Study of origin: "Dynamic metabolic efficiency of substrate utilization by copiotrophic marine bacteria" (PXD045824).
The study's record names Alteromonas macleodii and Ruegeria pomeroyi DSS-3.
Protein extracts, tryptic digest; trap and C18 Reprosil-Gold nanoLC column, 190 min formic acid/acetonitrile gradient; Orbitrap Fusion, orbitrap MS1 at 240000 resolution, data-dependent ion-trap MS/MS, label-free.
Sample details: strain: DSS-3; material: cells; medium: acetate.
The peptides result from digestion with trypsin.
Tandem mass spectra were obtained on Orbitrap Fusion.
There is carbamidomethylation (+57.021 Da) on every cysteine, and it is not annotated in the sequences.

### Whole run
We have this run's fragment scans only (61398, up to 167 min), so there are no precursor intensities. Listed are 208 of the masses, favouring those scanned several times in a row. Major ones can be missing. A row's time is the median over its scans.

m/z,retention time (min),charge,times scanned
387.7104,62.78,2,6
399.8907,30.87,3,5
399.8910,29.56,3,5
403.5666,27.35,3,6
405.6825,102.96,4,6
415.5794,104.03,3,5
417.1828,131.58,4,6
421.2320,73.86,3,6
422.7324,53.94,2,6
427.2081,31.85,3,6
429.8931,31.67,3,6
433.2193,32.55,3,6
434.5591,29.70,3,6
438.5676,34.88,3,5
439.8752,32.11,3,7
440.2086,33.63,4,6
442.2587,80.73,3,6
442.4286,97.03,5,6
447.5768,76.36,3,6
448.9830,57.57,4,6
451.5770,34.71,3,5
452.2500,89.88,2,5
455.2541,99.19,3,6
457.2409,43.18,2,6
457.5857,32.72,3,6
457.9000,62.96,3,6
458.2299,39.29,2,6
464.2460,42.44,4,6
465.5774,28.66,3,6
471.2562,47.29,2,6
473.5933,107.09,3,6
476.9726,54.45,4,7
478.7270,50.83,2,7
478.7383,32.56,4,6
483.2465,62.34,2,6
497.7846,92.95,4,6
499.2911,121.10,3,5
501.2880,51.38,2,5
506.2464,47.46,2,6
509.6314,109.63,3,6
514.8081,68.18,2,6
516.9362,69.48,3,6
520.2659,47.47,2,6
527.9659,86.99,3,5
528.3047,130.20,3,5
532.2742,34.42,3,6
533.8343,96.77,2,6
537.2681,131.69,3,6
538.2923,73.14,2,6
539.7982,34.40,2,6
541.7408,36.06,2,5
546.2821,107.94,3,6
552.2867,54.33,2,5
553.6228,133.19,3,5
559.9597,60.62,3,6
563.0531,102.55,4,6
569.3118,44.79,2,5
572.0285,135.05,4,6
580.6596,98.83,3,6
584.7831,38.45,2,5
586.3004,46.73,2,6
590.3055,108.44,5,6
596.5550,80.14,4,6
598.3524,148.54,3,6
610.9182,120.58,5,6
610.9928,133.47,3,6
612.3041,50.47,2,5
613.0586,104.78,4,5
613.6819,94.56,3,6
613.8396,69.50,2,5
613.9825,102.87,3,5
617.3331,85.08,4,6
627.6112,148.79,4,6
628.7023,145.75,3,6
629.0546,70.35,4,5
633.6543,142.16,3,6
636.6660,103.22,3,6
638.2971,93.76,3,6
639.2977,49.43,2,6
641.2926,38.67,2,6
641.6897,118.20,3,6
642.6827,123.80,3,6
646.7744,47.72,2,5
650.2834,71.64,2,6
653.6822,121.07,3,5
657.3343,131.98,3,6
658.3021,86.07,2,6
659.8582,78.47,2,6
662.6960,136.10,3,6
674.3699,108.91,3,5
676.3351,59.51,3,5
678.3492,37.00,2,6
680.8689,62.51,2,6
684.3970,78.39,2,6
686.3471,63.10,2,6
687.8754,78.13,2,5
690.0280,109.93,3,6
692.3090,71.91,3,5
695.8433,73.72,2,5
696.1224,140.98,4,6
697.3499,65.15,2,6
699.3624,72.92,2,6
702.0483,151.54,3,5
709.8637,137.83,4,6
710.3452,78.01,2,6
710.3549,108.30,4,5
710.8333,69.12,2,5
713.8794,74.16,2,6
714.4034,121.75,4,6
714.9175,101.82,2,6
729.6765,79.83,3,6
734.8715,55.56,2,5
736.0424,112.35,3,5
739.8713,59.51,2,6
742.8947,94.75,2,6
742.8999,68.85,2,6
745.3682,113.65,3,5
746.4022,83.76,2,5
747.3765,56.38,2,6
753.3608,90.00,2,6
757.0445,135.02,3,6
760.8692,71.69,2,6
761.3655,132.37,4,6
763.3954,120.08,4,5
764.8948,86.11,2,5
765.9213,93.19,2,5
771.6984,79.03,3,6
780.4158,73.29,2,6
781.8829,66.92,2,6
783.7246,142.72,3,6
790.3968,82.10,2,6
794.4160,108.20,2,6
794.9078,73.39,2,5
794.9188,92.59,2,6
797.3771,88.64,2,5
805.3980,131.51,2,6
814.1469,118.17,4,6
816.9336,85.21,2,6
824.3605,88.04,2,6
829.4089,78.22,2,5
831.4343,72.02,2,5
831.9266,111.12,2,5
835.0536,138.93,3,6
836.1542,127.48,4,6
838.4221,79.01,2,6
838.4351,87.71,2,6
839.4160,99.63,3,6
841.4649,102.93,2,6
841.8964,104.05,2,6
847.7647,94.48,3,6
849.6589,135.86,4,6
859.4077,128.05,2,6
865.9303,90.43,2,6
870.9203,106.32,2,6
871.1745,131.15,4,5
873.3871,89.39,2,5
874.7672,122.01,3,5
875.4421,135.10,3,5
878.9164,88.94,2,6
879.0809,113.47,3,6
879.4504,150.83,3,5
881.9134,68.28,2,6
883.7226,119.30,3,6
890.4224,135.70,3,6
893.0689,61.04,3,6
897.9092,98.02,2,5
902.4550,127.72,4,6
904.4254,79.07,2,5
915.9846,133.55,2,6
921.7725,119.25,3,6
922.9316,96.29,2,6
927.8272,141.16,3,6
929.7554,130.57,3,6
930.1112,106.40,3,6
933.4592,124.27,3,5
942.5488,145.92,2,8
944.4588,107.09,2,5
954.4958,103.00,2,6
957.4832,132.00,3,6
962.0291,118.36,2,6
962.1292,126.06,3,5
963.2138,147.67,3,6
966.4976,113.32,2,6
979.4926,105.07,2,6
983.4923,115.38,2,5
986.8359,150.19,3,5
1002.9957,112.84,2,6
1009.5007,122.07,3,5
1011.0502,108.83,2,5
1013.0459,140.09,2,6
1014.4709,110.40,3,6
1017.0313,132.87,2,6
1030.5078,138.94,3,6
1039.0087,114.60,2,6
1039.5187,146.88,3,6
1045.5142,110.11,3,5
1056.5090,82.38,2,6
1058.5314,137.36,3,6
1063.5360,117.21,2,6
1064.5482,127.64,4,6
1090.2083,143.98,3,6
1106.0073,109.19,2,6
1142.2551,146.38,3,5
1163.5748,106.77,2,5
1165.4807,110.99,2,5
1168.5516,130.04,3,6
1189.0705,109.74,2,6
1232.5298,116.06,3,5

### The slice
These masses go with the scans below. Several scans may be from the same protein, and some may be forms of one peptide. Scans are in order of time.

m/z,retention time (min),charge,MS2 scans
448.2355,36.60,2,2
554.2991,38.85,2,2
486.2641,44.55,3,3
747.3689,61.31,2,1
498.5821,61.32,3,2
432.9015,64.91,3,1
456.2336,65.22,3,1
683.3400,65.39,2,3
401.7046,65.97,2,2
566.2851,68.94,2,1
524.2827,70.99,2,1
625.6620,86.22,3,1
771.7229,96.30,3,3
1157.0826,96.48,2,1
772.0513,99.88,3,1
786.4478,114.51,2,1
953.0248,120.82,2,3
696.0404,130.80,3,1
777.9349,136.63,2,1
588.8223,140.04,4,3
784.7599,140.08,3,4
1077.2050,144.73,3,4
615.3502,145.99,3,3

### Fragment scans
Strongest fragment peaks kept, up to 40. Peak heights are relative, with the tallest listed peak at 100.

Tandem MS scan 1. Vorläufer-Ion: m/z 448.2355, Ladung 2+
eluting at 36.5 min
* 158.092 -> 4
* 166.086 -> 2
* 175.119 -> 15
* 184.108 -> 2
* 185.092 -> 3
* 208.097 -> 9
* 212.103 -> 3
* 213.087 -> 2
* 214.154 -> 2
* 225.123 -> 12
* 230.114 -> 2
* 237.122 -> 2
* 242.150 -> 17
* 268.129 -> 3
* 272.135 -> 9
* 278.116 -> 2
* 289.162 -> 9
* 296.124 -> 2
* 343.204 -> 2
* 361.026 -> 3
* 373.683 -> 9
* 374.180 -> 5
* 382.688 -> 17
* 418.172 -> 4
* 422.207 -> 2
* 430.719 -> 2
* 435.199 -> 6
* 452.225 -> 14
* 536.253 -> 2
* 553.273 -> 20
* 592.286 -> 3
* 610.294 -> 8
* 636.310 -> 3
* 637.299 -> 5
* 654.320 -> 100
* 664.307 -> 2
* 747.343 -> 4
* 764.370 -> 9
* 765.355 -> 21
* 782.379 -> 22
Best candidate: IQTTYNR [99%]
Source protein: Type I secretion outer membrane protein, TolC family (SPO1240, Q5LU19)
Explained peaks:
y1 +R: 175.119
y2 +N: 289.162
y3 +Y: 452.225
y4 +T: 553.273
y5 +T: 654.320
y6 +Q: 782.379
b2 +IQ: 242.150
y1-NH3: 158.092
y2-NH3: 272.135
y3-NH3: 435.199
y5-H2O: 636.310
y5-NH3: 637.299
y6-H2O: 764.370
y6-NH3: 765.355
y6-H2O 2+: 382.688
b2-NH3: 225.123
a2: 214.154
int(QT-H2O): 212.103
int(QT): 230.114
int(YN): 278.116

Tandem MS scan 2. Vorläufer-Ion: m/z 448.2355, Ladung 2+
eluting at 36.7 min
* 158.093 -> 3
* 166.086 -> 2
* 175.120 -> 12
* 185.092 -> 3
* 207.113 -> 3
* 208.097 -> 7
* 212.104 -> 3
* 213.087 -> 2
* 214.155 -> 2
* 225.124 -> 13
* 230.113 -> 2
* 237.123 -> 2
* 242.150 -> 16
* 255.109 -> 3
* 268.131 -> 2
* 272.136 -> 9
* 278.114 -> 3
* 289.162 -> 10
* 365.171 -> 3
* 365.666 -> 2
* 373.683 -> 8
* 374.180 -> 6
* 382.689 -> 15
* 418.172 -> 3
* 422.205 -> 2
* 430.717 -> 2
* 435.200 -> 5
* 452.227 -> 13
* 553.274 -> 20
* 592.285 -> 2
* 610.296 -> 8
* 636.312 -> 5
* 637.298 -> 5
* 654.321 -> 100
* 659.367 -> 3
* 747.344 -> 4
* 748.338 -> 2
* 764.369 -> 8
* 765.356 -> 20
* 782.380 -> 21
Same precursor as scan 1 and at about the same time. The peaks in common include that scan's b2, y1, y2, y3, y4, y5 and y6.
Best candidate: IQTTYNR [99%]
Source protein: Type I secretion outer membrane protein, TolC family (SPO1240, Q5LU19)
Explained peaks:
y1 +R: 175.120
y2 +N: 289.162
y3 +Y: 452.227
y4 +T: 553.274
y5 +T: 654.321
y6 +Q: 782.380
b2 +IQ: 242.150
y1-NH3: 158.093
y2-NH3: 272.136
y3-NH3: 435.200
y5-H2O: 636.312
y5-NH3: 637.298
y6-H2O: 764.369
y6-NH3: 765.356
y6-H2O 2+: 382.689
b2-NH3: 225.124
a2: 214.155
int(QT-H2O): 212.104
int(QT): 230.113
int(YN): 278.114

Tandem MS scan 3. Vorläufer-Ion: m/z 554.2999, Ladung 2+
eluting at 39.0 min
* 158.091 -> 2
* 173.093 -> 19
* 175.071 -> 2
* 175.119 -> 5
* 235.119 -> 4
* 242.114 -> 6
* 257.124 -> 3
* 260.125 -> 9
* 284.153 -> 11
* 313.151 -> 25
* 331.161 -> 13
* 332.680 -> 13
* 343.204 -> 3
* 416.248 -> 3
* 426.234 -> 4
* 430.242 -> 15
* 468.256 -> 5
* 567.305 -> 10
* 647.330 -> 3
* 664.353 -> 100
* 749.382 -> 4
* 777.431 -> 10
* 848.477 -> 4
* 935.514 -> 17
Best candidate: TASALPHSAPR [99%]
Source protein: Aspartate carbamoyltransferase catalytic subunit (SPO0286, Q5LX76)
Explained peaks:
y1 +R: 175.119
y3 +AP: 343.204
y4 +S: 430.242
y5 +H: 567.305
y5 2+: 284.153
y6 +P: 664.353
y6 2+: 332.680
y7 +L: 777.431
y8 +A: 848.477
y9 +S: 935.514
y9 2+: 468.256
b2 +TA: 173.093
b3 +S: 260.125
b4 +A: 331.161
y1-NH3: 158.091
y6-NH3: 647.330
b3-H2O: 242.114
b4-H2O: 313.151
b5-H2O: 426.234
int(PH): 235.119

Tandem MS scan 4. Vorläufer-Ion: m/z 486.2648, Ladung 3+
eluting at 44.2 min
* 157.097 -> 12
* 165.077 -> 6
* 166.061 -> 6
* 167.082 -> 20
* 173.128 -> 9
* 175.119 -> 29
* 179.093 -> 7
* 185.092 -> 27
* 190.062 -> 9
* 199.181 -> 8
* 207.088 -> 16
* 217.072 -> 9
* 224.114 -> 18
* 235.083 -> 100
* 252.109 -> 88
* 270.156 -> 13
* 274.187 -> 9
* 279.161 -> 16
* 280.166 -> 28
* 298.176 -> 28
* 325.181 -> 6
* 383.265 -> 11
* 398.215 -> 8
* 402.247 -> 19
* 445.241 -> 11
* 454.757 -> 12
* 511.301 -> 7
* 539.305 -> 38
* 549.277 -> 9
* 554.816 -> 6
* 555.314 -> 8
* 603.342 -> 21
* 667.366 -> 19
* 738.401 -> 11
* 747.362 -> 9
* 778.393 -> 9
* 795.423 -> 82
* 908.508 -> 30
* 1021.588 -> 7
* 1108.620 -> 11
Best candidate: NHPSLIGAQHQVR [99%]
Source protein: Type I secretion outer membrane protein, TolC family (SPO1240, Q5LU19)
Explained peaks:
y1 +R: 175.119
y2 +V: 274.187
y3 +Q: 402.247
y4 +H: 539.305
y4 2+: 270.156
y5 +Q: 667.366
y6 +A: 738.401
y7 +G: 795.423
y7 2+: 398.215
y8 +I: 908.508
y8 2+: 454.757
y9 +L: 1021.588
y9 2+: 511.301
y10 +S: 1108.620
y10 2+: 554.816
y11 2+ +P: 603.342
b2 +NH: 252.109
b5 +PSL: 549.277
y7-NH3: 778.393
b2-NH3: 235.083
a2: 224.114
int(PS-CO): 157.097
int(PS-H2O): 167.082
int(PS): 185.092
int(PSL-H2O): 280.166
int(PSL): 298.176
y10 2+ 13C: 555.314

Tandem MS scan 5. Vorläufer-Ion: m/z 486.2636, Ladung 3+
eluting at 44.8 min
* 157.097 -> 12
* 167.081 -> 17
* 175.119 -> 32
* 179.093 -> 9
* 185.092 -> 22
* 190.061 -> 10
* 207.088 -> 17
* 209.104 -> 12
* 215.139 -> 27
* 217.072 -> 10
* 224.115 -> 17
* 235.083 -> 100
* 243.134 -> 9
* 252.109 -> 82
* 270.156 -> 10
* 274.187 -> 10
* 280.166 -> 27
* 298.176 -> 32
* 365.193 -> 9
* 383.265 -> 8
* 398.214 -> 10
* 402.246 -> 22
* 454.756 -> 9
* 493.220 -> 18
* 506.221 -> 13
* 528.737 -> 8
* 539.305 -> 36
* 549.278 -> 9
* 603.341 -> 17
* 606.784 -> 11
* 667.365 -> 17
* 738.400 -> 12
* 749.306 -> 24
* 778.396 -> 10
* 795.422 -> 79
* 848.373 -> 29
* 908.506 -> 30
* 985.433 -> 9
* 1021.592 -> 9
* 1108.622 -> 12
Same precursor as scan 4. Shared peaks include scan 4's y6, y7, y7 2+, y8, y8 2+, y9, y10 and y11 2+.
Best candidate: NHPSLIGAQHQVR [99%]
Source protein: Type I secretion outer membrane protein, TolC family (SPO1240, Q5LU19)
Explained peaks:
y1 +R: 175.119
y2 +V: 274.187
y3 +Q: 402.246
y4 +H: 539.305
y4 2+: 270.156
y5 +Q: 667.365
y6 +A: 738.400
y7 +G: 795.422
y7 2+: 398.214
y8 +I: 908.506
y8 2+: 454.756
y9 +L: 1021.592
y10 +S: 1108.622
y11 2+ +P: 603.341
b2 +NH: 252.109
b5 +PSL: 549.278
y7-NH3: 778.396
b2-NH3: 235.083
a2: 224.115
int(PS-CO): 157.097
int(PS-H2O): 167.081
int(PS): 185.092
int(PSL-H2O): 280.166
int(PSL): 298.176
int(HQV): 365.193

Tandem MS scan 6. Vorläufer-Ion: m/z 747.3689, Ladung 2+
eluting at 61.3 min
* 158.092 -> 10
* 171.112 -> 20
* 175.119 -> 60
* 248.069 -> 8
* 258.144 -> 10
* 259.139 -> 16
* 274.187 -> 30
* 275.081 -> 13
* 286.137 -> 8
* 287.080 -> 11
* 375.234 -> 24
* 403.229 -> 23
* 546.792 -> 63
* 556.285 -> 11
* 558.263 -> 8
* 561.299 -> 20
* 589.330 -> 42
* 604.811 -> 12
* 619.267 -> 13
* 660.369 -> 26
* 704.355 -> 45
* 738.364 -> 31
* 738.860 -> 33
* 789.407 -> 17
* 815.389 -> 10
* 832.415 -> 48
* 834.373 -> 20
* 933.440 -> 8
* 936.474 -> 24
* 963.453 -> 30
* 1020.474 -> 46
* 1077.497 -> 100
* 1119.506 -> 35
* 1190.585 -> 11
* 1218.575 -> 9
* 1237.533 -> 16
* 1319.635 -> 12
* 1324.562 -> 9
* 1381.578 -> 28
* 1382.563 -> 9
Best candidate: ASQDRFEVGEVTR [99%]
Source protein: Type I secretion outer membrane protein, TolC family (SPO1240, Q5LU19)
Explained peaks:
y1 +R: 175.119
y3 +VT: 375.234
y5 +GE: 561.299
y6 +V: 660.369
y7 +E: 789.407
y8 +F: 936.474
y9 2+ +R: 546.792
b5: 558.263
b7 +FE: 834.373
b8 +V: 933.440
b10 +GE: 1119.506
b11 +V: 1218.575
y1-NH3: 158.092
y10-NH3: 1190.585
a3: 259.139
precursor-H2O 2+: 738.364
precursor-NH3 2+: 738.860
int(EVG): 286.137
Looks chimeric with: IGSCGGMQDSVEVR (2+), giving b2 171.112, b3 258.144, y2 274.187, y3 403.229, y5 589.330, y6 704.355, y7 832.415, y8 963.453, y9 1020.474, y10 1077.497, y11 1237.533, y12 1324.562, y13 1381.578

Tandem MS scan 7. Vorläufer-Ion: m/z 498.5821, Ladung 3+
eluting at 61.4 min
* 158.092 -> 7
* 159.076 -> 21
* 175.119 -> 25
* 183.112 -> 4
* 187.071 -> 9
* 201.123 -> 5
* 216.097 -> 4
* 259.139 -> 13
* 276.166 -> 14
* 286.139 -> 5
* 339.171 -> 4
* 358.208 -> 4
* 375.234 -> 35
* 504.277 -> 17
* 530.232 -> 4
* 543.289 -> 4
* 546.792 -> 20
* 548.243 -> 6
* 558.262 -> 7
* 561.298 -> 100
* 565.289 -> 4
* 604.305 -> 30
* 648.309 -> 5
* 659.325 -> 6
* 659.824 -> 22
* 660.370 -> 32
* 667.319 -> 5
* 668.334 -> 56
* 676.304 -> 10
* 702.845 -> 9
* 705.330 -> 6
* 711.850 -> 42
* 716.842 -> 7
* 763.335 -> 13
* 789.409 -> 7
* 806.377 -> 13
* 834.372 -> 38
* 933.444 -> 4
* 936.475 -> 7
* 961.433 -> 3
Same neutral mass as scan 6, at another charge and at about the same time. Recurring here: that scan's b8, y1, y3, y5, y6, y7, y8 and y9 2+.
Best candidate: ASQDRFEVGEVTR [99%]
Source protein: Type I secretion outer membrane protein, TolC family (SPO1240, Q5LU19)
Explained peaks:
y1 +R: 175.119
y2 +T: 276.166
y3 +V: 375.234
y4 +E: 504.277
y5 +G: 561.298
y6 +V: 660.370
y7 +E: 789.409
y8 +F: 936.475
y9 2+ +R: 546.792
y10 2+ +D: 604.305
y11 2+ +Q: 668.334
y12 2+ +S: 711.850
b2 +AS: 159.076
b5 +QDR: 558.262
b6 +F: 705.330
b7 +E: 834.372
b8 +V: 933.444
y1-NH3: 158.092
y3-NH3: 358.208
y5-H2O: 543.289
y11-H2O 2+: 659.325
y11-NH3 2+: 659.824
y12-H2O 2+: 702.845
a3: 259.139
a7: 806.377
int(VT-H2O): 183.112
int(GE): 187.071
int(VT): 201.123
int(SQ): 216.097
int(EVG): 286.139
int(DRFE): 548.243

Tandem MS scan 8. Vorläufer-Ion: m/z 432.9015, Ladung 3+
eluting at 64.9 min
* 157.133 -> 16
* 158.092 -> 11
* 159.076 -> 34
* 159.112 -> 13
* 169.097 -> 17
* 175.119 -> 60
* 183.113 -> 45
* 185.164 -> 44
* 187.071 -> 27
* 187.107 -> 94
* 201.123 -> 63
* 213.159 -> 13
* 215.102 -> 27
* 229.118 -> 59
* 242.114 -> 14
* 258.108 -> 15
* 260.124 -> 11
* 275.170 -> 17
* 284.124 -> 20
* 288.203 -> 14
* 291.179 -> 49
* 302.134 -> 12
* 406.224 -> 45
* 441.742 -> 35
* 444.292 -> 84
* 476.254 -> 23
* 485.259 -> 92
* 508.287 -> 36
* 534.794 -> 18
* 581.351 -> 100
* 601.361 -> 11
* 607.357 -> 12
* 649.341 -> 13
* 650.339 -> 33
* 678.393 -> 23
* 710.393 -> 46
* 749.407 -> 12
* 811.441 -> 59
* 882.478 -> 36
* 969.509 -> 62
Best candidate: LDVSATEHGVIR [99%]
Source protein: Aspartate carbamoyltransferase catalytic subunit (SPO0286, Q5LX76)
Explained peaks:
y1 +R: 175.119
y2 +I: 288.203
y4 +GV: 444.292
y5 +H: 581.351
y5 2+: 291.179
y6 +E: 710.393
y7 +T: 811.441
y7 2+: 406.224
y8 +A: 882.478
y8 2+: 441.742
y9 +S: 969.509
y9 2+: 485.259
y10 2+ +V: 534.794
b2 +LD: 229.118
y1-NH3: 158.092
y9-H2O 2+: 476.254
a2: 201.123
int(SA): 159.076
int(VS-CO): 159.112
int(VS-H2O): 169.097
int(VI-CO): 185.164
int(VS): 187.107
int(VI): 213.159
int(DV): 215.102
int(SAT-H2O): 242.114
int(SAT): 260.124
int(DVS-H2O): 284.124
int(DVS): 302.134

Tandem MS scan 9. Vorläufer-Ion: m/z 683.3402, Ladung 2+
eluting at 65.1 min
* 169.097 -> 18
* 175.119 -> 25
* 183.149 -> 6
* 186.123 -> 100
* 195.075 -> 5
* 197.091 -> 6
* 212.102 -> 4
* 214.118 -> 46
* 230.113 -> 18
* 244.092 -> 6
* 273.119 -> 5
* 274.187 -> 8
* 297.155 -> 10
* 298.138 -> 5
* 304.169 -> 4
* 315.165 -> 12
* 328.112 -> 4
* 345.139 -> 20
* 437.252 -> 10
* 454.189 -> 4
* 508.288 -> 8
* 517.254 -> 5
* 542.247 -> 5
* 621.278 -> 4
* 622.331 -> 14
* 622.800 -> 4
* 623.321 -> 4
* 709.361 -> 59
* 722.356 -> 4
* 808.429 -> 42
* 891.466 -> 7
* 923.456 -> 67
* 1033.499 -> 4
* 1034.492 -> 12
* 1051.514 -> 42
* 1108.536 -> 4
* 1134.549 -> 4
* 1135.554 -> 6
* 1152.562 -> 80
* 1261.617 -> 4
Best candidate: NVTQDVSNAYVR [99%]
Source protein: Type I secretion outer membrane protein, TolC family (SPO1240, Q5LU19)
Explained peaks:
y1 +R: 175.119
y2 +V: 274.187
y3 +Y: 437.252
y4 +A: 508.288
y5 +N: 622.331
y6 +S: 709.361
y7 +V: 808.429
y8 +D: 923.456
y9 +Q: 1051.514
y10 +T: 1152.562
b2 +NV: 214.118
b3 +T: 315.165
y9-H2O: 1033.499
y9-NH3: 1034.492
y9-H2O 2+: 517.254
y10-H2O: 1134.549
b2-NH3: 197.091
b3-H2O: 297.155
b3-NH3: 298.138
a2: 186.123
int(TQ-H2O): 212.102
int(TQ): 230.113
int(QD): 244.092
int(SNA): 273.119
int(TQD): 345.139

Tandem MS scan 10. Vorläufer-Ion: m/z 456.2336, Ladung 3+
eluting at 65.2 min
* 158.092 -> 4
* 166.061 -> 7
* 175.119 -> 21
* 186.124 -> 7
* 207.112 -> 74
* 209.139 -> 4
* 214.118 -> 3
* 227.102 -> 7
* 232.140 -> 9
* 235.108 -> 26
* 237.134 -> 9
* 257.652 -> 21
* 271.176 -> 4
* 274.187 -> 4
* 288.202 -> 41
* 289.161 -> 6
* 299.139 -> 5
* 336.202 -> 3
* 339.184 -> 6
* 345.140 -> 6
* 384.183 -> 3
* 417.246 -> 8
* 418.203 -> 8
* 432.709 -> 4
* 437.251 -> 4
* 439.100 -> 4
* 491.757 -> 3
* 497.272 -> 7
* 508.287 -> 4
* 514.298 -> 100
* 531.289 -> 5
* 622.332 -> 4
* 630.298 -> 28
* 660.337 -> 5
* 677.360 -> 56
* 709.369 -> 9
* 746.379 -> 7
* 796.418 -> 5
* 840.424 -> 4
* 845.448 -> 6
Best candidate: NVTQDVSNAYVR selected as M+1 [90%]
Source protein: Type I secretion outer membrane protein, TolC family (SPO1240, Q5LU19)
Explained peaks:
y1 +R: 175.119
y2 +V: 274.187
y3 +Y: 437.251
y4 +A: 508.287
y5 +N: 622.332
y6 +S: 709.369
b2 +NV: 214.118
y1-NH3: 158.092
a2: 186.124

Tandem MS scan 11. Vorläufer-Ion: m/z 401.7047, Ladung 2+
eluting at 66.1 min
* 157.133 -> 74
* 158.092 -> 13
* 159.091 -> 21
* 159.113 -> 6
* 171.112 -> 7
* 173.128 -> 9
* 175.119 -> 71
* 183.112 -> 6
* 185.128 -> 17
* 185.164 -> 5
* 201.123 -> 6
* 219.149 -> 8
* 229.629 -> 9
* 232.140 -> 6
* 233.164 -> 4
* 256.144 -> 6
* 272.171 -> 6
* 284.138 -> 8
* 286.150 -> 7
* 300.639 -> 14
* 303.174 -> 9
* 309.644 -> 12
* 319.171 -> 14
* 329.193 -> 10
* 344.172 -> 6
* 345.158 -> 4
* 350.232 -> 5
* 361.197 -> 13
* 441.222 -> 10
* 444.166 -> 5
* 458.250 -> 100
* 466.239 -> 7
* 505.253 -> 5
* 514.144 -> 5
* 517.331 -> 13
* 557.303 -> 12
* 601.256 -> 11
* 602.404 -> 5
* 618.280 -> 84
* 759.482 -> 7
Best candidate: no reliable match

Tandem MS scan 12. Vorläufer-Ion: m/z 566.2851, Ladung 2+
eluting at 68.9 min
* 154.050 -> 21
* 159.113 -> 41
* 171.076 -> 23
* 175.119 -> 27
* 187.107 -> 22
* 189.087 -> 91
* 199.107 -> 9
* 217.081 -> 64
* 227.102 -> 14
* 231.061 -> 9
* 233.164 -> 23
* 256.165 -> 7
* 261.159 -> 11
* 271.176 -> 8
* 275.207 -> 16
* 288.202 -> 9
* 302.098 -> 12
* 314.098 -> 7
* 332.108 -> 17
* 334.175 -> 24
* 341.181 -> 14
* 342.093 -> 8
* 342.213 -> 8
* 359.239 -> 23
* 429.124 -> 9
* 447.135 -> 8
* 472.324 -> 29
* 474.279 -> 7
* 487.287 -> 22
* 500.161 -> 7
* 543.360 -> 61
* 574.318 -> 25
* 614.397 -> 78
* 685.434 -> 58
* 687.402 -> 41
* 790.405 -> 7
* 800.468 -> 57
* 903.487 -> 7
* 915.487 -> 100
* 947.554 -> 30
Best candidate: SEDDAAALALR [99%]
Source protein: Type I secretion outer membrane protein, TolC family (SPO1240, Q5LU19)
Explained peaks:
y1 +R: 175.119
y2 +L: 288.202
y3 +A: 359.239
y4 +L: 472.324
y5 +A: 543.360
y6 +A: 614.397
y7 +A: 685.434
y8 +D: 800.468
y9 +D: 915.487
b2 +SE: 217.081
b3 +D: 332.108
b4 +D: 447.135
y2-NH3: 271.176
y3-NH3: 342.213
b3-H2O: 314.098
b4-H2O: 429.124
b5-H2O: 500.161
a2: 189.087
int(DD): 231.061
int(AAL): 256.165
int(DDA): 302.098

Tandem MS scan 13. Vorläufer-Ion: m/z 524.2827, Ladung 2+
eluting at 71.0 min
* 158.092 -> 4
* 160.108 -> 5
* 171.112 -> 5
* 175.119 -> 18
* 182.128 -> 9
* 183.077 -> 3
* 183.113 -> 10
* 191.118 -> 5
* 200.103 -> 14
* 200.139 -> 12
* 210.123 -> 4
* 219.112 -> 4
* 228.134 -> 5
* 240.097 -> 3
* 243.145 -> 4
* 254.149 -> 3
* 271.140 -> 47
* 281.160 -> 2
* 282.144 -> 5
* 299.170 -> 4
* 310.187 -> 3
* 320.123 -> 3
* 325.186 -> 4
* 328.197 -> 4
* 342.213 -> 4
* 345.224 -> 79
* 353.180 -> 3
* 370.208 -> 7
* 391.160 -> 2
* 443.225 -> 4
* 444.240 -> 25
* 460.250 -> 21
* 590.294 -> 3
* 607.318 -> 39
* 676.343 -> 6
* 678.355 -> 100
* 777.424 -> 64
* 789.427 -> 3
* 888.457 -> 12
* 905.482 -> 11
Best candidate: AAQVAFDGIR [99%]
Source protein: Type I secretion outer membrane protein, TolC family (SPO1240, Q5LU19)
Explained peaks:
y1 +R: 175.119
y3 +GI: 345.224
y4 +D: 460.250
y5 +F: 607.318
y6 +A: 678.355
y7 +V: 777.424
y8 +Q: 905.482
b3 +AAQ: 271.140
b4 +V: 370.208
y1-NH3: 158.092
y3-NH3: 328.197
y4-NH3: 443.225
y5-NH3: 590.294
y8-NH3: 888.457
y8-H2O 2+: 444.240
b4-NH3: 353.180
a3: 243.145
a4: 342.213
int(VA): 171.112
int(AF-CO): 191.118
int(AQ): 200.103
int(QV-CO): 200.139
int(AF): 219.112
int(QV): 228.134
int(AQV): 299.170
int(FDG): 320.123
int(AFDG): 391.160

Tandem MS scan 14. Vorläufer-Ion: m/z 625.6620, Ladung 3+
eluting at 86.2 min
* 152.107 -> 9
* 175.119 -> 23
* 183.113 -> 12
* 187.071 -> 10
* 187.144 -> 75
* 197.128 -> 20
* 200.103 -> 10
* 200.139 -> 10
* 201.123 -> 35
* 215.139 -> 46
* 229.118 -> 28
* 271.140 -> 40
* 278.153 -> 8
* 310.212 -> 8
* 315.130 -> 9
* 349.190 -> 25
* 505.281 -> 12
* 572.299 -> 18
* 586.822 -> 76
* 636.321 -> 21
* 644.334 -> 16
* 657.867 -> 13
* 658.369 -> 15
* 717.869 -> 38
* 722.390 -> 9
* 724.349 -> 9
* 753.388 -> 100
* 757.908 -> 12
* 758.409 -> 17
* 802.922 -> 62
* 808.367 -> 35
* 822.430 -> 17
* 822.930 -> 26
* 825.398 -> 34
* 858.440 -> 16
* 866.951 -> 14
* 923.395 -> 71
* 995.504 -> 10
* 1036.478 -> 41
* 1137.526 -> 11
Best candidate: AAQVAFDGIREEATLGAR [90%]
Source protein: Type I secretion outer membrane protein, TolC family (SPO1240, Q5LU19)
Explained peaks:
y1 +R: 175.119
y11 2+: 586.822
y12 2+ +D: 644.334
y13 2+ +F: 717.869
y14 2+ +A: 753.388
y15 2+ +V: 802.922
y16 2+ +Q: 866.951
b3 +AAQ: 271.140
y16-NH3 2+: 858.440
Looks chimeric with: LTIDGDMGVAMK (2+), giving b2 215.139, y2 278.153, y3 349.190, y5 505.281, y6 636.321, y8 808.367, y9 923.395, y10 1036.478, y11 1137.526

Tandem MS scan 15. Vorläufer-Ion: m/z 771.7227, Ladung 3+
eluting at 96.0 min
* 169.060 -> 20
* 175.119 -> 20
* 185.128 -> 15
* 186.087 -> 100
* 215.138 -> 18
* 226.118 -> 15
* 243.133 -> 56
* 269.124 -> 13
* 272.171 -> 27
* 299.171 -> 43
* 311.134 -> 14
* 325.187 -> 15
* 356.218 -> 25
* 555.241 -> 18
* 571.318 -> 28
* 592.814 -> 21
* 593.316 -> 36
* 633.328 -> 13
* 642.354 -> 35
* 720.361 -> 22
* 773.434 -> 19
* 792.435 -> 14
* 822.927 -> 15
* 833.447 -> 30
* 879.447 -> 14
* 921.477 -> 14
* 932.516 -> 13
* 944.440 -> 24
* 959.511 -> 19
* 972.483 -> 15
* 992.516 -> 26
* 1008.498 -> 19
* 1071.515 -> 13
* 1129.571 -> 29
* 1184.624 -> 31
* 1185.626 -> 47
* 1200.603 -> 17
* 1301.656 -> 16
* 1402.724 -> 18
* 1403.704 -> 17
Best candidate: ANLADANGALTTAHAEYINAVGR [99%]
Source protein: Type I secretion outer membrane protein, TolC family (SPO1240, Q5LU19)
Explained peaks:
y1 +R: 175.119
y7: 792.435
y8 +E: 921.477
y9 +A: 992.516
y10 +H: 1129.571
y11 +A: 1200.603
y12 +T: 1301.656
y17 2+: 879.447
y19 2+ +DA: 972.483
b2 +AN: 186.087
b3 +L: 299.171
b2-NH3: 169.060
Looks chimeric with: ALAGPEAVLSGSGLSGR (2+), giving b2 185.128, y7 633.328, y8 720.361, y9 833.447, y10 932.516

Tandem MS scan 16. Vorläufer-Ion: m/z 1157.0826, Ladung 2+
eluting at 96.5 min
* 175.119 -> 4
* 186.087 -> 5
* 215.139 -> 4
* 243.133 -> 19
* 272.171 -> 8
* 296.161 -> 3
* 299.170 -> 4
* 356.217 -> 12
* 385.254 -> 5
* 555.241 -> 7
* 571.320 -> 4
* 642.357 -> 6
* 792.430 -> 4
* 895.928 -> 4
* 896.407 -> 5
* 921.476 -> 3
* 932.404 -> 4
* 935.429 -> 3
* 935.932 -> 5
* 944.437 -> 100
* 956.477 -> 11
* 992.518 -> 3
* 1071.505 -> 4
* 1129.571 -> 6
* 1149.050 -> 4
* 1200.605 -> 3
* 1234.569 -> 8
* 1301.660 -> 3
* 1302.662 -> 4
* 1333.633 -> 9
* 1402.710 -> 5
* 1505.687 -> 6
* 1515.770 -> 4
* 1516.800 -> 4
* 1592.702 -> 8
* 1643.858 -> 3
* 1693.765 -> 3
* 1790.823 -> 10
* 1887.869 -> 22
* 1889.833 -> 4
Same neutral mass as scan 15, at another charge and at about the same time. Shared peaks include that scan's b3, y1, y7, y8, y9, y10, y11 and y12.
Best candidate: ANLADANGALTTAHAEYINAVGR [99%]
Source protein: Type I secretion outer membrane protein, TolC family (SPO1240, Q5LU19)
Explained peaks:
y1 +R: 175.119
y7: 792.430
y8 +E: 921.476
y9 +A: 992.518
y10 +H: 1129.571
y11 +A: 1200.605
y12 +T: 1301.660
y13 +T: 1402.710
y14 +L: 1515.770
y16 +GA: 1643.858
b2 +AN: 186.087
b3 +L: 299.170
b19 2+: 956.477
y12 13C: 1302.662
Looks chimeric with: LELAPPTSGDVYDNAEAGEIPR (2+), giving b2 243.133, y2 272.171, b3 356.217, y3 385.254, y5 571.320, y6 642.357, y10 1071.505, y11 1234.569, y12 1333.633, y14 1505.687, y16 1693.765, y17 1790.823, y18 1887.869

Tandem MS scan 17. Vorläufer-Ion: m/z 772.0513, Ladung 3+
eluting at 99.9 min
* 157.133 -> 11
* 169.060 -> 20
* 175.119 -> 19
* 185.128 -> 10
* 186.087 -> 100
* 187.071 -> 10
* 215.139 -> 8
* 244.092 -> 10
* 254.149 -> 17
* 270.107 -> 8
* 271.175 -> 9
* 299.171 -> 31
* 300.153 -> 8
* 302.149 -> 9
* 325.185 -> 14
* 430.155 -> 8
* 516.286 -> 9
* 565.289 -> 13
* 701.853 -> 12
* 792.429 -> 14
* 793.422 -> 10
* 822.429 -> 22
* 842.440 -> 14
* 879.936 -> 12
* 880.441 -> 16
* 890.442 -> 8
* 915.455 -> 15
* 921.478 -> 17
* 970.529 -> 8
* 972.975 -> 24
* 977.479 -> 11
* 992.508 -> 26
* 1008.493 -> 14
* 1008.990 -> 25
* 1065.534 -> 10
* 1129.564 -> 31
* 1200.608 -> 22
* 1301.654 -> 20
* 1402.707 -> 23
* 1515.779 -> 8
Relative to scan 16, this peptide measures about 0.98 Da heavier. Shared peaks include that scan's y7, y8, y9, y10, y11, y12, y13 and y14.
Best candidate: ANLADAN[Deamidated]GALTTAHAEYINAVGR [98%]
Source protein: Type I secretion outer membrane protein, TolC family (SPO1240, Q5LU19)
Explained peaks:
y1 +R: 175.119
y5: 516.286
y7 +YI: 792.429
y8 +E: 921.478
y9 +A: 992.508
y10 +H: 1129.564
y10 2+: 565.289
y11 +A: 1200.608
y12 +T: 1301.654
y13 +T: 1402.707
y13 2+: 701.853
y14 +L: 1515.779
y16 2+ +GA: 822.429
y17 2+ +N[Deamidated]: 879.936
y18 2+ +A: 915.455
y19 2+ +D: 972.975
y20 2+ +A: 1008.493
b2 +AN: 186.087
b3 +L: 299.171
b2-NH3: 169.060
a3: 271.175
int(LA-CO): 157.133
int(LA): 185.128
int(AD): 187.071
int(LT): 215.139
int(AN[Deamidated]G): 244.092
int(LAD): 300.153
y17 2+ 13C: 880.441
y20 2+ 13C: 1008.990

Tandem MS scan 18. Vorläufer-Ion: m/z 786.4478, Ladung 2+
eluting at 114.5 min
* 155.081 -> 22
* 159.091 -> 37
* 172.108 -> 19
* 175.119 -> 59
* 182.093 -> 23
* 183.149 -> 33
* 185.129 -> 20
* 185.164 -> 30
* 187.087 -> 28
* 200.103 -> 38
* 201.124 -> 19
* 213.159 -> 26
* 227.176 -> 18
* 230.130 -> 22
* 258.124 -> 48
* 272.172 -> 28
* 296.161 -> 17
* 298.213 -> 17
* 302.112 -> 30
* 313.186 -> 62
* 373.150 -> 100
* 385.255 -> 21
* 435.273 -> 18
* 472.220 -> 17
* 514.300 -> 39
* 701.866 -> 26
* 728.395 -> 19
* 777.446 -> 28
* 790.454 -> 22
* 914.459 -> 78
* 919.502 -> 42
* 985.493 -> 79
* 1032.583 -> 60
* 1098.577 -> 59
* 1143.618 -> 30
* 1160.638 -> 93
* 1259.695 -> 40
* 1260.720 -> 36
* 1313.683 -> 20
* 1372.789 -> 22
Best candidate: QALVQIEQQVLFR [99%]
Source protein: Type I secretion outer membrane protein, TolC family (SPO1240, Q5LU19)
Explained peaks:
y1 +R: 175.119
y3 +LF: 435.273
y6 +QQV: 790.454
y7 +E: 919.502
y8 +I: 1032.583
y9 +Q: 1160.638
y10 +V: 1259.695
y11 +L: 1372.789
b2 +QA: 200.103
b3 +L: 313.186
y9-NH3: 1143.618
b2-H2O: 182.093
b3-NH3: 296.161
a2: 172.108
precursor-H2O 2+: 777.446
Looks chimeric with: AWDVLAGEVDELPR (2+), giving b2 258.124, y2 272.172, b3 373.150, y3 385.255, b4 472.220, y4 514.300, y6 728.395, y8 914.459, y9 985.493, y10 1098.577

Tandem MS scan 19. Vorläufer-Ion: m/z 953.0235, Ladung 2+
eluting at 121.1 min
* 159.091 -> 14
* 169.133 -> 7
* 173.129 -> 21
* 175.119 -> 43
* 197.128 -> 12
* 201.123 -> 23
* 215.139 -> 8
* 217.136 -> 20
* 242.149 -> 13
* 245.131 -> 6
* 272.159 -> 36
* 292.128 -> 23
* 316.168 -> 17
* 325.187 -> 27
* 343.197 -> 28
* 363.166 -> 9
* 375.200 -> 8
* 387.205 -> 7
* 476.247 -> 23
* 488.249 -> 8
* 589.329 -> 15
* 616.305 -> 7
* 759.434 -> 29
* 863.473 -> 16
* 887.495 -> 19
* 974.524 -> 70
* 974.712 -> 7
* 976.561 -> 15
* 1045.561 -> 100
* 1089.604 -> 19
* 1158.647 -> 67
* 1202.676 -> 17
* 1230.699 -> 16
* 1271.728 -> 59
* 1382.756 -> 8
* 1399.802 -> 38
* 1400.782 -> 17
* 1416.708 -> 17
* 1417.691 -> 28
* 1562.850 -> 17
Best candidate: SLAAYQLLASQGLLTAER [99%]
Source protein: Type I secretion outer membrane protein, TolC family (SPO1240, Q5LU19)
Explained peaks:
y1 +R: 175.119
y3 +AE: 375.200
y4 +T: 476.247
y5 +L: 589.329
y7 +GL: 759.434
y8 +Q: 887.495
y9 +S: 974.524
y10 +A: 1045.561
y11 +L: 1158.647
y12 +L: 1271.728
y14 +YQ: 1562.850
b2 +SL: 201.123
b3 +A: 272.159
b4 +A: 343.197
y13-NH3: 1382.756
b4-H2O: 325.187
b5-H2O: 488.249
b6-H2O: 616.305
a2: 173.129
int(LT-H2O): 197.128
int(LT): 215.139
int(QL): 242.149
int(YQ): 292.128
int(AYQ): 363.166

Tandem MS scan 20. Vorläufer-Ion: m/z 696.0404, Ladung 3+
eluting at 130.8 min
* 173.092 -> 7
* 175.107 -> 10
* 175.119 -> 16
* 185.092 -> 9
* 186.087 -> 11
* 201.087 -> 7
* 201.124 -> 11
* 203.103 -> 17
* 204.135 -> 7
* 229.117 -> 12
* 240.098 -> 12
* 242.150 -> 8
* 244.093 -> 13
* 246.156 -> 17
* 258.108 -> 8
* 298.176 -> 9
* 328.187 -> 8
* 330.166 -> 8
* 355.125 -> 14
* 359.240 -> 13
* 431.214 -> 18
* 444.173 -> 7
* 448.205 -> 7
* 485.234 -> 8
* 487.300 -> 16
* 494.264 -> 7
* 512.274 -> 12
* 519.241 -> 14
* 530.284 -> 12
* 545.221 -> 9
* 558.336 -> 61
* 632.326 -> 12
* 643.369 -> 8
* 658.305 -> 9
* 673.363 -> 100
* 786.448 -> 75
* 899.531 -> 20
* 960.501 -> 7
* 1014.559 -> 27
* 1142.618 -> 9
Best candidate: TTLDVLTAEQDLLDAQLAR [99%]
Source protein: Type I secretion outer membrane protein, TolC family (SPO1240, Q5LU19)
Explained peaks:
y1 +R: 175.119
y2 +A: 246.156
y3 +L: 359.240
y4 +Q: 487.300
y5 +A: 558.336
y6 +D: 673.363
y7 +L: 786.448
y8 +L: 899.531
y9 +D: 1014.559
y10 +Q: 1142.618
b2 +TT: 203.103
b4 +LD: 431.214
b5 +V: 530.284
b6 +L: 643.369
b2-H2O: 185.092
b3-H2O: 298.176
b5-H2O: 512.274
a2: 175.107
int(TA): 173.092
int(AE): 201.087
int(LD-CO): 201.124
int(LD): 229.117
int(EQ-H2O): 240.098
int(QL): 242.150
int(QD): 244.093
int(EQ): 258.108
int(LDV): 328.187
int(TLD): 330.166
int(AEQD): 444.173
Looks chimeric with: ANADLIGTIQESLQIADEGK (3+), giving b2 186.087, y2 204.135, y4 448.205, b5 485.234, y5 519.241, y6 632.326, y9 960.501

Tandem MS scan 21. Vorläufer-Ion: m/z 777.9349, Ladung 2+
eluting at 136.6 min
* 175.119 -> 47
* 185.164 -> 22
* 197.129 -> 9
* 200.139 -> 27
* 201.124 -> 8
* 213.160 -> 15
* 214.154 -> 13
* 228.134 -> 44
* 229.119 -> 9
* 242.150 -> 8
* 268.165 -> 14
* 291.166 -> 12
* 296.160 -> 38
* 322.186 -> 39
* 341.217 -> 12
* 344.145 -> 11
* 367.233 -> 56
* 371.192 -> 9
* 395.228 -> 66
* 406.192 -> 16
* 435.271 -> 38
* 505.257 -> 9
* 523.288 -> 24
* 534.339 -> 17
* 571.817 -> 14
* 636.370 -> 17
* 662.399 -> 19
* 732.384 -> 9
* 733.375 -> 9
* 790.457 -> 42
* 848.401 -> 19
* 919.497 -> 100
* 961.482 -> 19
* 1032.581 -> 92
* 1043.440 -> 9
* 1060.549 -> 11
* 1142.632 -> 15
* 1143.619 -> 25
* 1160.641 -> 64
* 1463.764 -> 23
Compared with scan 18, this peptide measures about 17.03 Da lighter. Recurring here: scan 18's y1, y3, y6, y7, y8 and y9. Shifted by that mass: scan 18's b3 to 296.160.
Best candidate: [Gln->pyro-Glu]-QALVQIEQQVLFR [99%]
Source protein: Type I secretion outer membrane protein, TolC family (SPO1240, Q5LU19)
Explained peaks:
y1 +R: 175.119
y2 +F: 322.186
y3 +L: 435.271
y4 +V: 534.339
y5 +Q: 662.399
y6 +Q: 790.457
y7 +E: 919.497
y8 +I: 1032.581
y9 +Q: 1160.641
b3 +[Gln->pyro-Glu]-QAL: 296.160
b4 +V: 395.228
b5 +Q: 523.288
b6 +I: 636.370
y9-H2O: 1142.632
y9-NH3: 1143.619
y9-H2O 2+: 571.817
a3: 268.165
a4: 367.233
int(LV-CO): 185.164
int(VQ-CO): 200.139
int(LV): 213.160
int(QI-CO): 214.154
int(VQ): 228.134
int(QI): 242.150
int(LVQ): 341.217
int(QIE): 371.192
Looks chimeric with: APDAGLMGDGTGILVIDDLVDSGK (3+), giving y3 291.166, y4 406.192, y5 505.257, y7 733.375, y8 848.401, y9 961.482, b12 1043.440, y10 1060.549

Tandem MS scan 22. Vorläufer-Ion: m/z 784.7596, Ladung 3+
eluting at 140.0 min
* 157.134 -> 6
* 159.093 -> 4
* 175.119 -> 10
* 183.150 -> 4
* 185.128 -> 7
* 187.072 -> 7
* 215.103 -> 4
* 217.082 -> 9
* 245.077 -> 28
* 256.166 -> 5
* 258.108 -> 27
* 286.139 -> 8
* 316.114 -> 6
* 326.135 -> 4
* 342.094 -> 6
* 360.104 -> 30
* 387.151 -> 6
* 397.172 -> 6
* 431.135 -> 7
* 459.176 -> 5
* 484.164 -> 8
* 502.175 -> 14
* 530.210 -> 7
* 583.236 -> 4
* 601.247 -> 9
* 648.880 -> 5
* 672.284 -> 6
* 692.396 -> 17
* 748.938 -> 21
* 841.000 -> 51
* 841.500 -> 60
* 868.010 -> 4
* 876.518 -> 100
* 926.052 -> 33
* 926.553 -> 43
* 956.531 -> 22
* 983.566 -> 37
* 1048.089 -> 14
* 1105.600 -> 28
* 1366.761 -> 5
Best candidate: AADEDVAIALSALRPIVNWTAR [99%]
Source protein: Type I secretion outer membrane protein, TolC family (SPO1240, Q5LU19)
Explained peaks:
y1 +R: 175.119
y8: 956.531
y11 2+ +ALR: 648.880
y12 2+ +S: 692.396
y13 2+ +L: 748.938
y15 2+ +IA: 841.000
y16 2+ +A: 876.518
y17 2+ +V: 926.052
y18 2+ +D: 983.566
y19 2+ +E: 1048.089
y20 2+ +D: 1105.600
b3 +AAD: 258.108
b4 +E: 387.151
b5 +D: 502.175
b6 +V: 601.247
b7 +A: 672.284
y12-NH3: 1366.761
y16-NH3 2+: 868.010
b5-H2O: 484.164
b6-H2O: 583.236
int(AI-CO): 157.134
int(AI): 185.128
int(AD): 187.072
int(DV): 215.103
int(DE-CO): 217.082
int(DE): 245.077
int(AIA): 256.166
int(DVA): 286.139
int(ADE): 316.114
int(DED-H2O): 342.094
int(DED): 360.104
Imm-W: 159.093
y15 2+ 13C: 841.500
y17 2+ 13C: 926.553

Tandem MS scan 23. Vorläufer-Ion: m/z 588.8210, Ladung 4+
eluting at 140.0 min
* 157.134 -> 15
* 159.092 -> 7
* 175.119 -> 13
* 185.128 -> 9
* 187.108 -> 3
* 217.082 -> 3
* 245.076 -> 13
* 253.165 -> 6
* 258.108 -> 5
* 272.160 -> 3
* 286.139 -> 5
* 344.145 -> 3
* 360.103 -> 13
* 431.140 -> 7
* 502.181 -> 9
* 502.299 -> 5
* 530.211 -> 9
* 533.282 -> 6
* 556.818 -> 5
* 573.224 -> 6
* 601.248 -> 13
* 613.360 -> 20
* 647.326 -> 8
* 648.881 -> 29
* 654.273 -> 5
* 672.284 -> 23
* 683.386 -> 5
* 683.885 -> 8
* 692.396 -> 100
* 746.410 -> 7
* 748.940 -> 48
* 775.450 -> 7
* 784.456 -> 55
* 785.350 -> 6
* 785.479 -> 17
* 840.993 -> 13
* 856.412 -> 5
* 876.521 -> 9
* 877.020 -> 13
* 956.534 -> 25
The same neutral mass as scan 22, at another charge and at about the same time. The peaks in common include that scan's b7, y1, y8, y11 2+, y12 2+, y13 2+, y15 2+ and y16 2+.
Best candidate: AADEDVAIALSALRPIVNWTAR [99%]
Source protein: Type I secretion outer membrane protein, TolC family (SPO1240, Q5LU19)
Explained peaks:
y1 +R: 175.119
y4 +WTA: 533.282
y5 +N: 647.326
y8 +PIV: 956.534
y9 2+ +R: 556.818
y10 2+ +L: 613.360
y11 2+ +A: 648.881
y12 2+ +S: 692.396
y13 2+ +L: 748.940
y14 2+ +A: 784.456
y15 2+ +I: 840.993
y16 2+ +A: 876.521
b3 +AAD: 258.108
b5 +ED: 502.181
b6 +V: 601.248
b7 +A: 672.284
b9 +IA: 856.412
y12-H2O 2+: 683.386
y12-NH3 2+: 683.885
y14-H2O 2+: 775.450
b7-H2O: 654.273
int(AI-CO): 157.134
int(AI): 185.128
int(DE-CO): 217.082
int(DE): 245.076
int(ALS): 272.160
int(DVA): 286.139
int(EDV): 344.145
int(DED): 360.103
int(ADED): 431.140
Imm-W: 159.092
y16 2+ 13C: 877.020

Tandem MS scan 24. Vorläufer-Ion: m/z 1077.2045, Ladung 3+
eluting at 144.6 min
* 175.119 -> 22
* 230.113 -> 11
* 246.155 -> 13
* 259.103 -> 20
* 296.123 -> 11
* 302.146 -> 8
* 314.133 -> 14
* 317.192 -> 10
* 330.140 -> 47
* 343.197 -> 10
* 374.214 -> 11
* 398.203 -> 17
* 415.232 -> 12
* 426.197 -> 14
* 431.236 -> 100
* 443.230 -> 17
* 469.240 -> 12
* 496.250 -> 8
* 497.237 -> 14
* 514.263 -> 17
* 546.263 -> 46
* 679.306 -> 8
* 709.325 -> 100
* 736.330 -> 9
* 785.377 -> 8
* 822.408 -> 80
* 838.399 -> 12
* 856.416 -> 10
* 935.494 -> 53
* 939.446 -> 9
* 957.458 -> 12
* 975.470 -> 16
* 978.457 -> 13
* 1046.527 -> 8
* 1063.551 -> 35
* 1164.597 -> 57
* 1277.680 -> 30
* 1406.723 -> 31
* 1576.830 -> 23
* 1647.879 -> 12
Best candidate: SGNAIASTTATPDTFFAGLELTQLLYDGGAAR [99%]
Source protein: Type I secretion outer membrane protein, TolC family (SPO1240, Q5LU19)
Explained peaks:
y1 +R: 175.119
y2 +A: 246.155
y3 +A: 317.192
y4 +G: 374.214
y5 +G: 431.236
y6 +D: 546.263
y7 +Y: 709.325
y8 +L: 822.408
y9 +L: 935.494
y10 +Q: 1063.551
y11 +T: 1164.597
y12 +L: 1277.680
y13 +E: 1406.723
y15 +GL: 1576.830
y16 +A: 1647.879
b3 +SGN: 259.103
b4 +A: 330.140
b6 +IA: 514.263
b11: 975.470
y10-NH3: 1046.527
b5-NH3: 426.197
b6-H2O: 496.250
b6-NH3: 497.237
b9-H2O: 785.377
b10-H2O: 856.416
b11-H2O: 957.458
a4: 302.146
int(TQ): 230.113
int(TPD-H2O): 296.123
int(TPD): 314.133
int(LTQ): 343.197
int(PDTFFA): 679.306

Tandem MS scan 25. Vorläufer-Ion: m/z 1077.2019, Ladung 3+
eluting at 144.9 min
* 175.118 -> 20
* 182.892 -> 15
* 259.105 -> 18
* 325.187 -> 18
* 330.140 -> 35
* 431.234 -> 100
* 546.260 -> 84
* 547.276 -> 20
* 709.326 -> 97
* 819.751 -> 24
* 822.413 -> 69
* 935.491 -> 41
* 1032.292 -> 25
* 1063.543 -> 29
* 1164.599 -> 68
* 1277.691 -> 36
Same precursor as scan 24 and at about the same time. Shared peaks include that scan's y5, y6, y7, y8, y9, y10, y11 and y12.
Best candidate: SGNAIASTTATPDTFFAGLELTQLLYDGGAAR [90%]
Source protein: Type I secretion outer membrane protein, TolC family (SPO1240, Q5LU19)
Explained peaks:
y1 +R: 175.118
y5: 431.234
y6 +D: 546.260
y7 +Y: 709.326
y8 +L: 822.413
y9 +L: 935.491
y10 +Q: 1063.543
y11 +T: 1164.599
y12 +L: 1277.691
b3 +SGN: 259.105
b4 +A: 330.140

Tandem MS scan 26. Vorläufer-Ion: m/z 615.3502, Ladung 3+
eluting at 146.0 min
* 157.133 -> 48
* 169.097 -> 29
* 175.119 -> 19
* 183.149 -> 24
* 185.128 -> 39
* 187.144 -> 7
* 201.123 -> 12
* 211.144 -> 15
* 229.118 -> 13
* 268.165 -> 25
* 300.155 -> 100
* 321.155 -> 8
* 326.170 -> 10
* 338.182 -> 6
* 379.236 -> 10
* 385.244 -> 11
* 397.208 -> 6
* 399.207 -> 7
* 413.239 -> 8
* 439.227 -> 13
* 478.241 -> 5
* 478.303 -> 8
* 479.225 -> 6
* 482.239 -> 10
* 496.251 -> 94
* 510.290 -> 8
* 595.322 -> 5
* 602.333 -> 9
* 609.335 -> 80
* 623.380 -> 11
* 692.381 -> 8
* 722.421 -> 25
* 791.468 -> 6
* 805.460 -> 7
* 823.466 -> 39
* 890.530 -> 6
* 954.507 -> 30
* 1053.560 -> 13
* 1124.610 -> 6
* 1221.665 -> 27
Best candidate: ALDLPLPAVMTLIGTYR [99%]
Source protein: Aspartate carbamoyltransferase catalytic subunit (SPO0286, Q5LX76)
Explained peaks:
y1 +R: 175.119
y2 +Y: 338.182
y3 +T: 439.227
y4 +G: 496.251
y5 +I: 609.335
y6 +L: 722.421
y7 +T: 823.466
y8 +M: 954.507
y10 +AV: 1124.610
y11 +P: 1221.665
b2 +AL: 185.128
b3 +D: 300.155
b4 +L: 413.239
b5 +P: 510.290
b6 +L: 623.380
b8 +PA: 791.468
b9 +V: 890.530
y2-NH3: 321.155
y4-H2O: 478.241
y4-NH3: 479.225
y7-H2O: 805.460
y11-H2O 2+: 602.333
a2: 157.133
a4: 385.244
int(PA): 169.097
int(LP-CO): 183.149
int(LD-CO): 201.123
int(LP): 211.144
int(LD): 229.118
int(PAV): 268.165
int(DLP): 326.170
int(PLPA): 379.236
int(PAVM): 399.207
int(PLPAV): 478.303

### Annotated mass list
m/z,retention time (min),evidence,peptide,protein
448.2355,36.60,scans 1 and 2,IQTTYNR,"Type I secretion outer membrane protein, TolC family (Q5LU19)"
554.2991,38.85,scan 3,TASALPHSAPR,Aspartate carbamoyltransferase catalytic subunit (Q5LX76)
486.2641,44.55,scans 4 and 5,NHPSLIGAQHQVR,"Type I secretion outer membrane protein, TolC family (Q5LU19)"
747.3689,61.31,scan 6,ASQDRFEVGEVTR,"Type I secretion outer membrane protein, TolC family (Q5LU19)"
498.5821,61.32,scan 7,ASQDRFEVGEVTR,"Type I secretion outer membrane protein, TolC family (Q5LU19)"
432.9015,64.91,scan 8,LDVSATEHGVIR,Aspartate carbamoyltransferase catalytic subunit (Q5LX76)
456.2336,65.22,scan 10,NVTQDVSNAYVR selected as M+1,"Type I secretion outer membrane protein, TolC family (Q5LU19)"
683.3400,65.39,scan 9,NVTQDVSNAYVR,"Type I secretion outer membrane protein, TolC family (Q5LU19)"
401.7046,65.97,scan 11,unlabelled,-
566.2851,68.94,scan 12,SEDDAAALALR,"Type I secretion outer membrane protein, TolC family (Q5LU19)"
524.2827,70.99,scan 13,AAQVAFDGIR,"Type I secretion outer membrane protein, TolC family (Q5LU19)"
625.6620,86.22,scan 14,AAQVAFDGIREEATLGAR,"Type I secretion outer membrane protein, TolC family (Q5LU19)"
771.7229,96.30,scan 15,ANLADANGALTTAHAEYINAVGR,"Type I secretion outer membrane protein, TolC family (Q5LU19)"
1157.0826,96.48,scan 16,ANLADANGALTTAHAEYINAVGR,"Type I secretion outer membrane protein, TolC family (Q5LU19)"
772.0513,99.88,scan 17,ANLADAN[Deamidated]GALTTAHAEYINAVGR,"Type I secretion outer membrane protein, TolC family (Q5LU19)"
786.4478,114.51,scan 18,QALVQIEQQVLFR,"Type I secretion outer membrane protein, TolC family (Q5LU19)"
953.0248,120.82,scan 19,SLAAYQLLASQGLLTAER,"Type I secretion outer membrane protein, TolC family (Q5LU19)"
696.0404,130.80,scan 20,TTLDVLTAEQDLLDAQLAR,"Type I secretion outer membrane protein, TolC family (Q5LU19)"
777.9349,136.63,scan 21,[Gln->pyro-Glu]-QALVQIEQQVLFR,"Type I secretion outer membrane protein, TolC family (Q5LU19)"
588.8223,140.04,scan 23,AADEDVAIALSALRPIVNWTAR,"Type I secretion outer membrane protein, TolC family (Q5LU19)"
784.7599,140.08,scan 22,AADEDVAIALSALRPIVNWTAR,"Type I secretion outer membrane protein, TolC family (Q5LU19)"
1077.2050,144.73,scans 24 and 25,SGNAIASTTATPDTFFAGLELTQLLYDGGAAR,"Type I secretion outer membrane protein, TolC family (Q5LU19)"
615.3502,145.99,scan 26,ALDLPLPAVMTLIGTYR,Aspartate carbamoyltransferase catalytic subunit (Q5LX76)

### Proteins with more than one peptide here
- Scans 1, 2, 4, 5, 6, 7, 9, 10, 12, 13, 14, 15, 16, 17, 18, 19, 20, 21, 22, 23, 24 and 25: 13 peptides of Type I secretion outer membrane protein, TolC family (SPO1240, Q5LU19). These scans cover residues 57-117, 132-144, 175-187, 202-224, 241-264, 342-353, 370-406 and 414-431 of its 472 residues.
- Scans 3, 8 and 26: 3 peptides of Aspartate carbamoyltransferase catalytic subunit (SPO0286, Q5LX76). These scans cover residues 4-15, 101-117 and 130-140 of its 174 residues.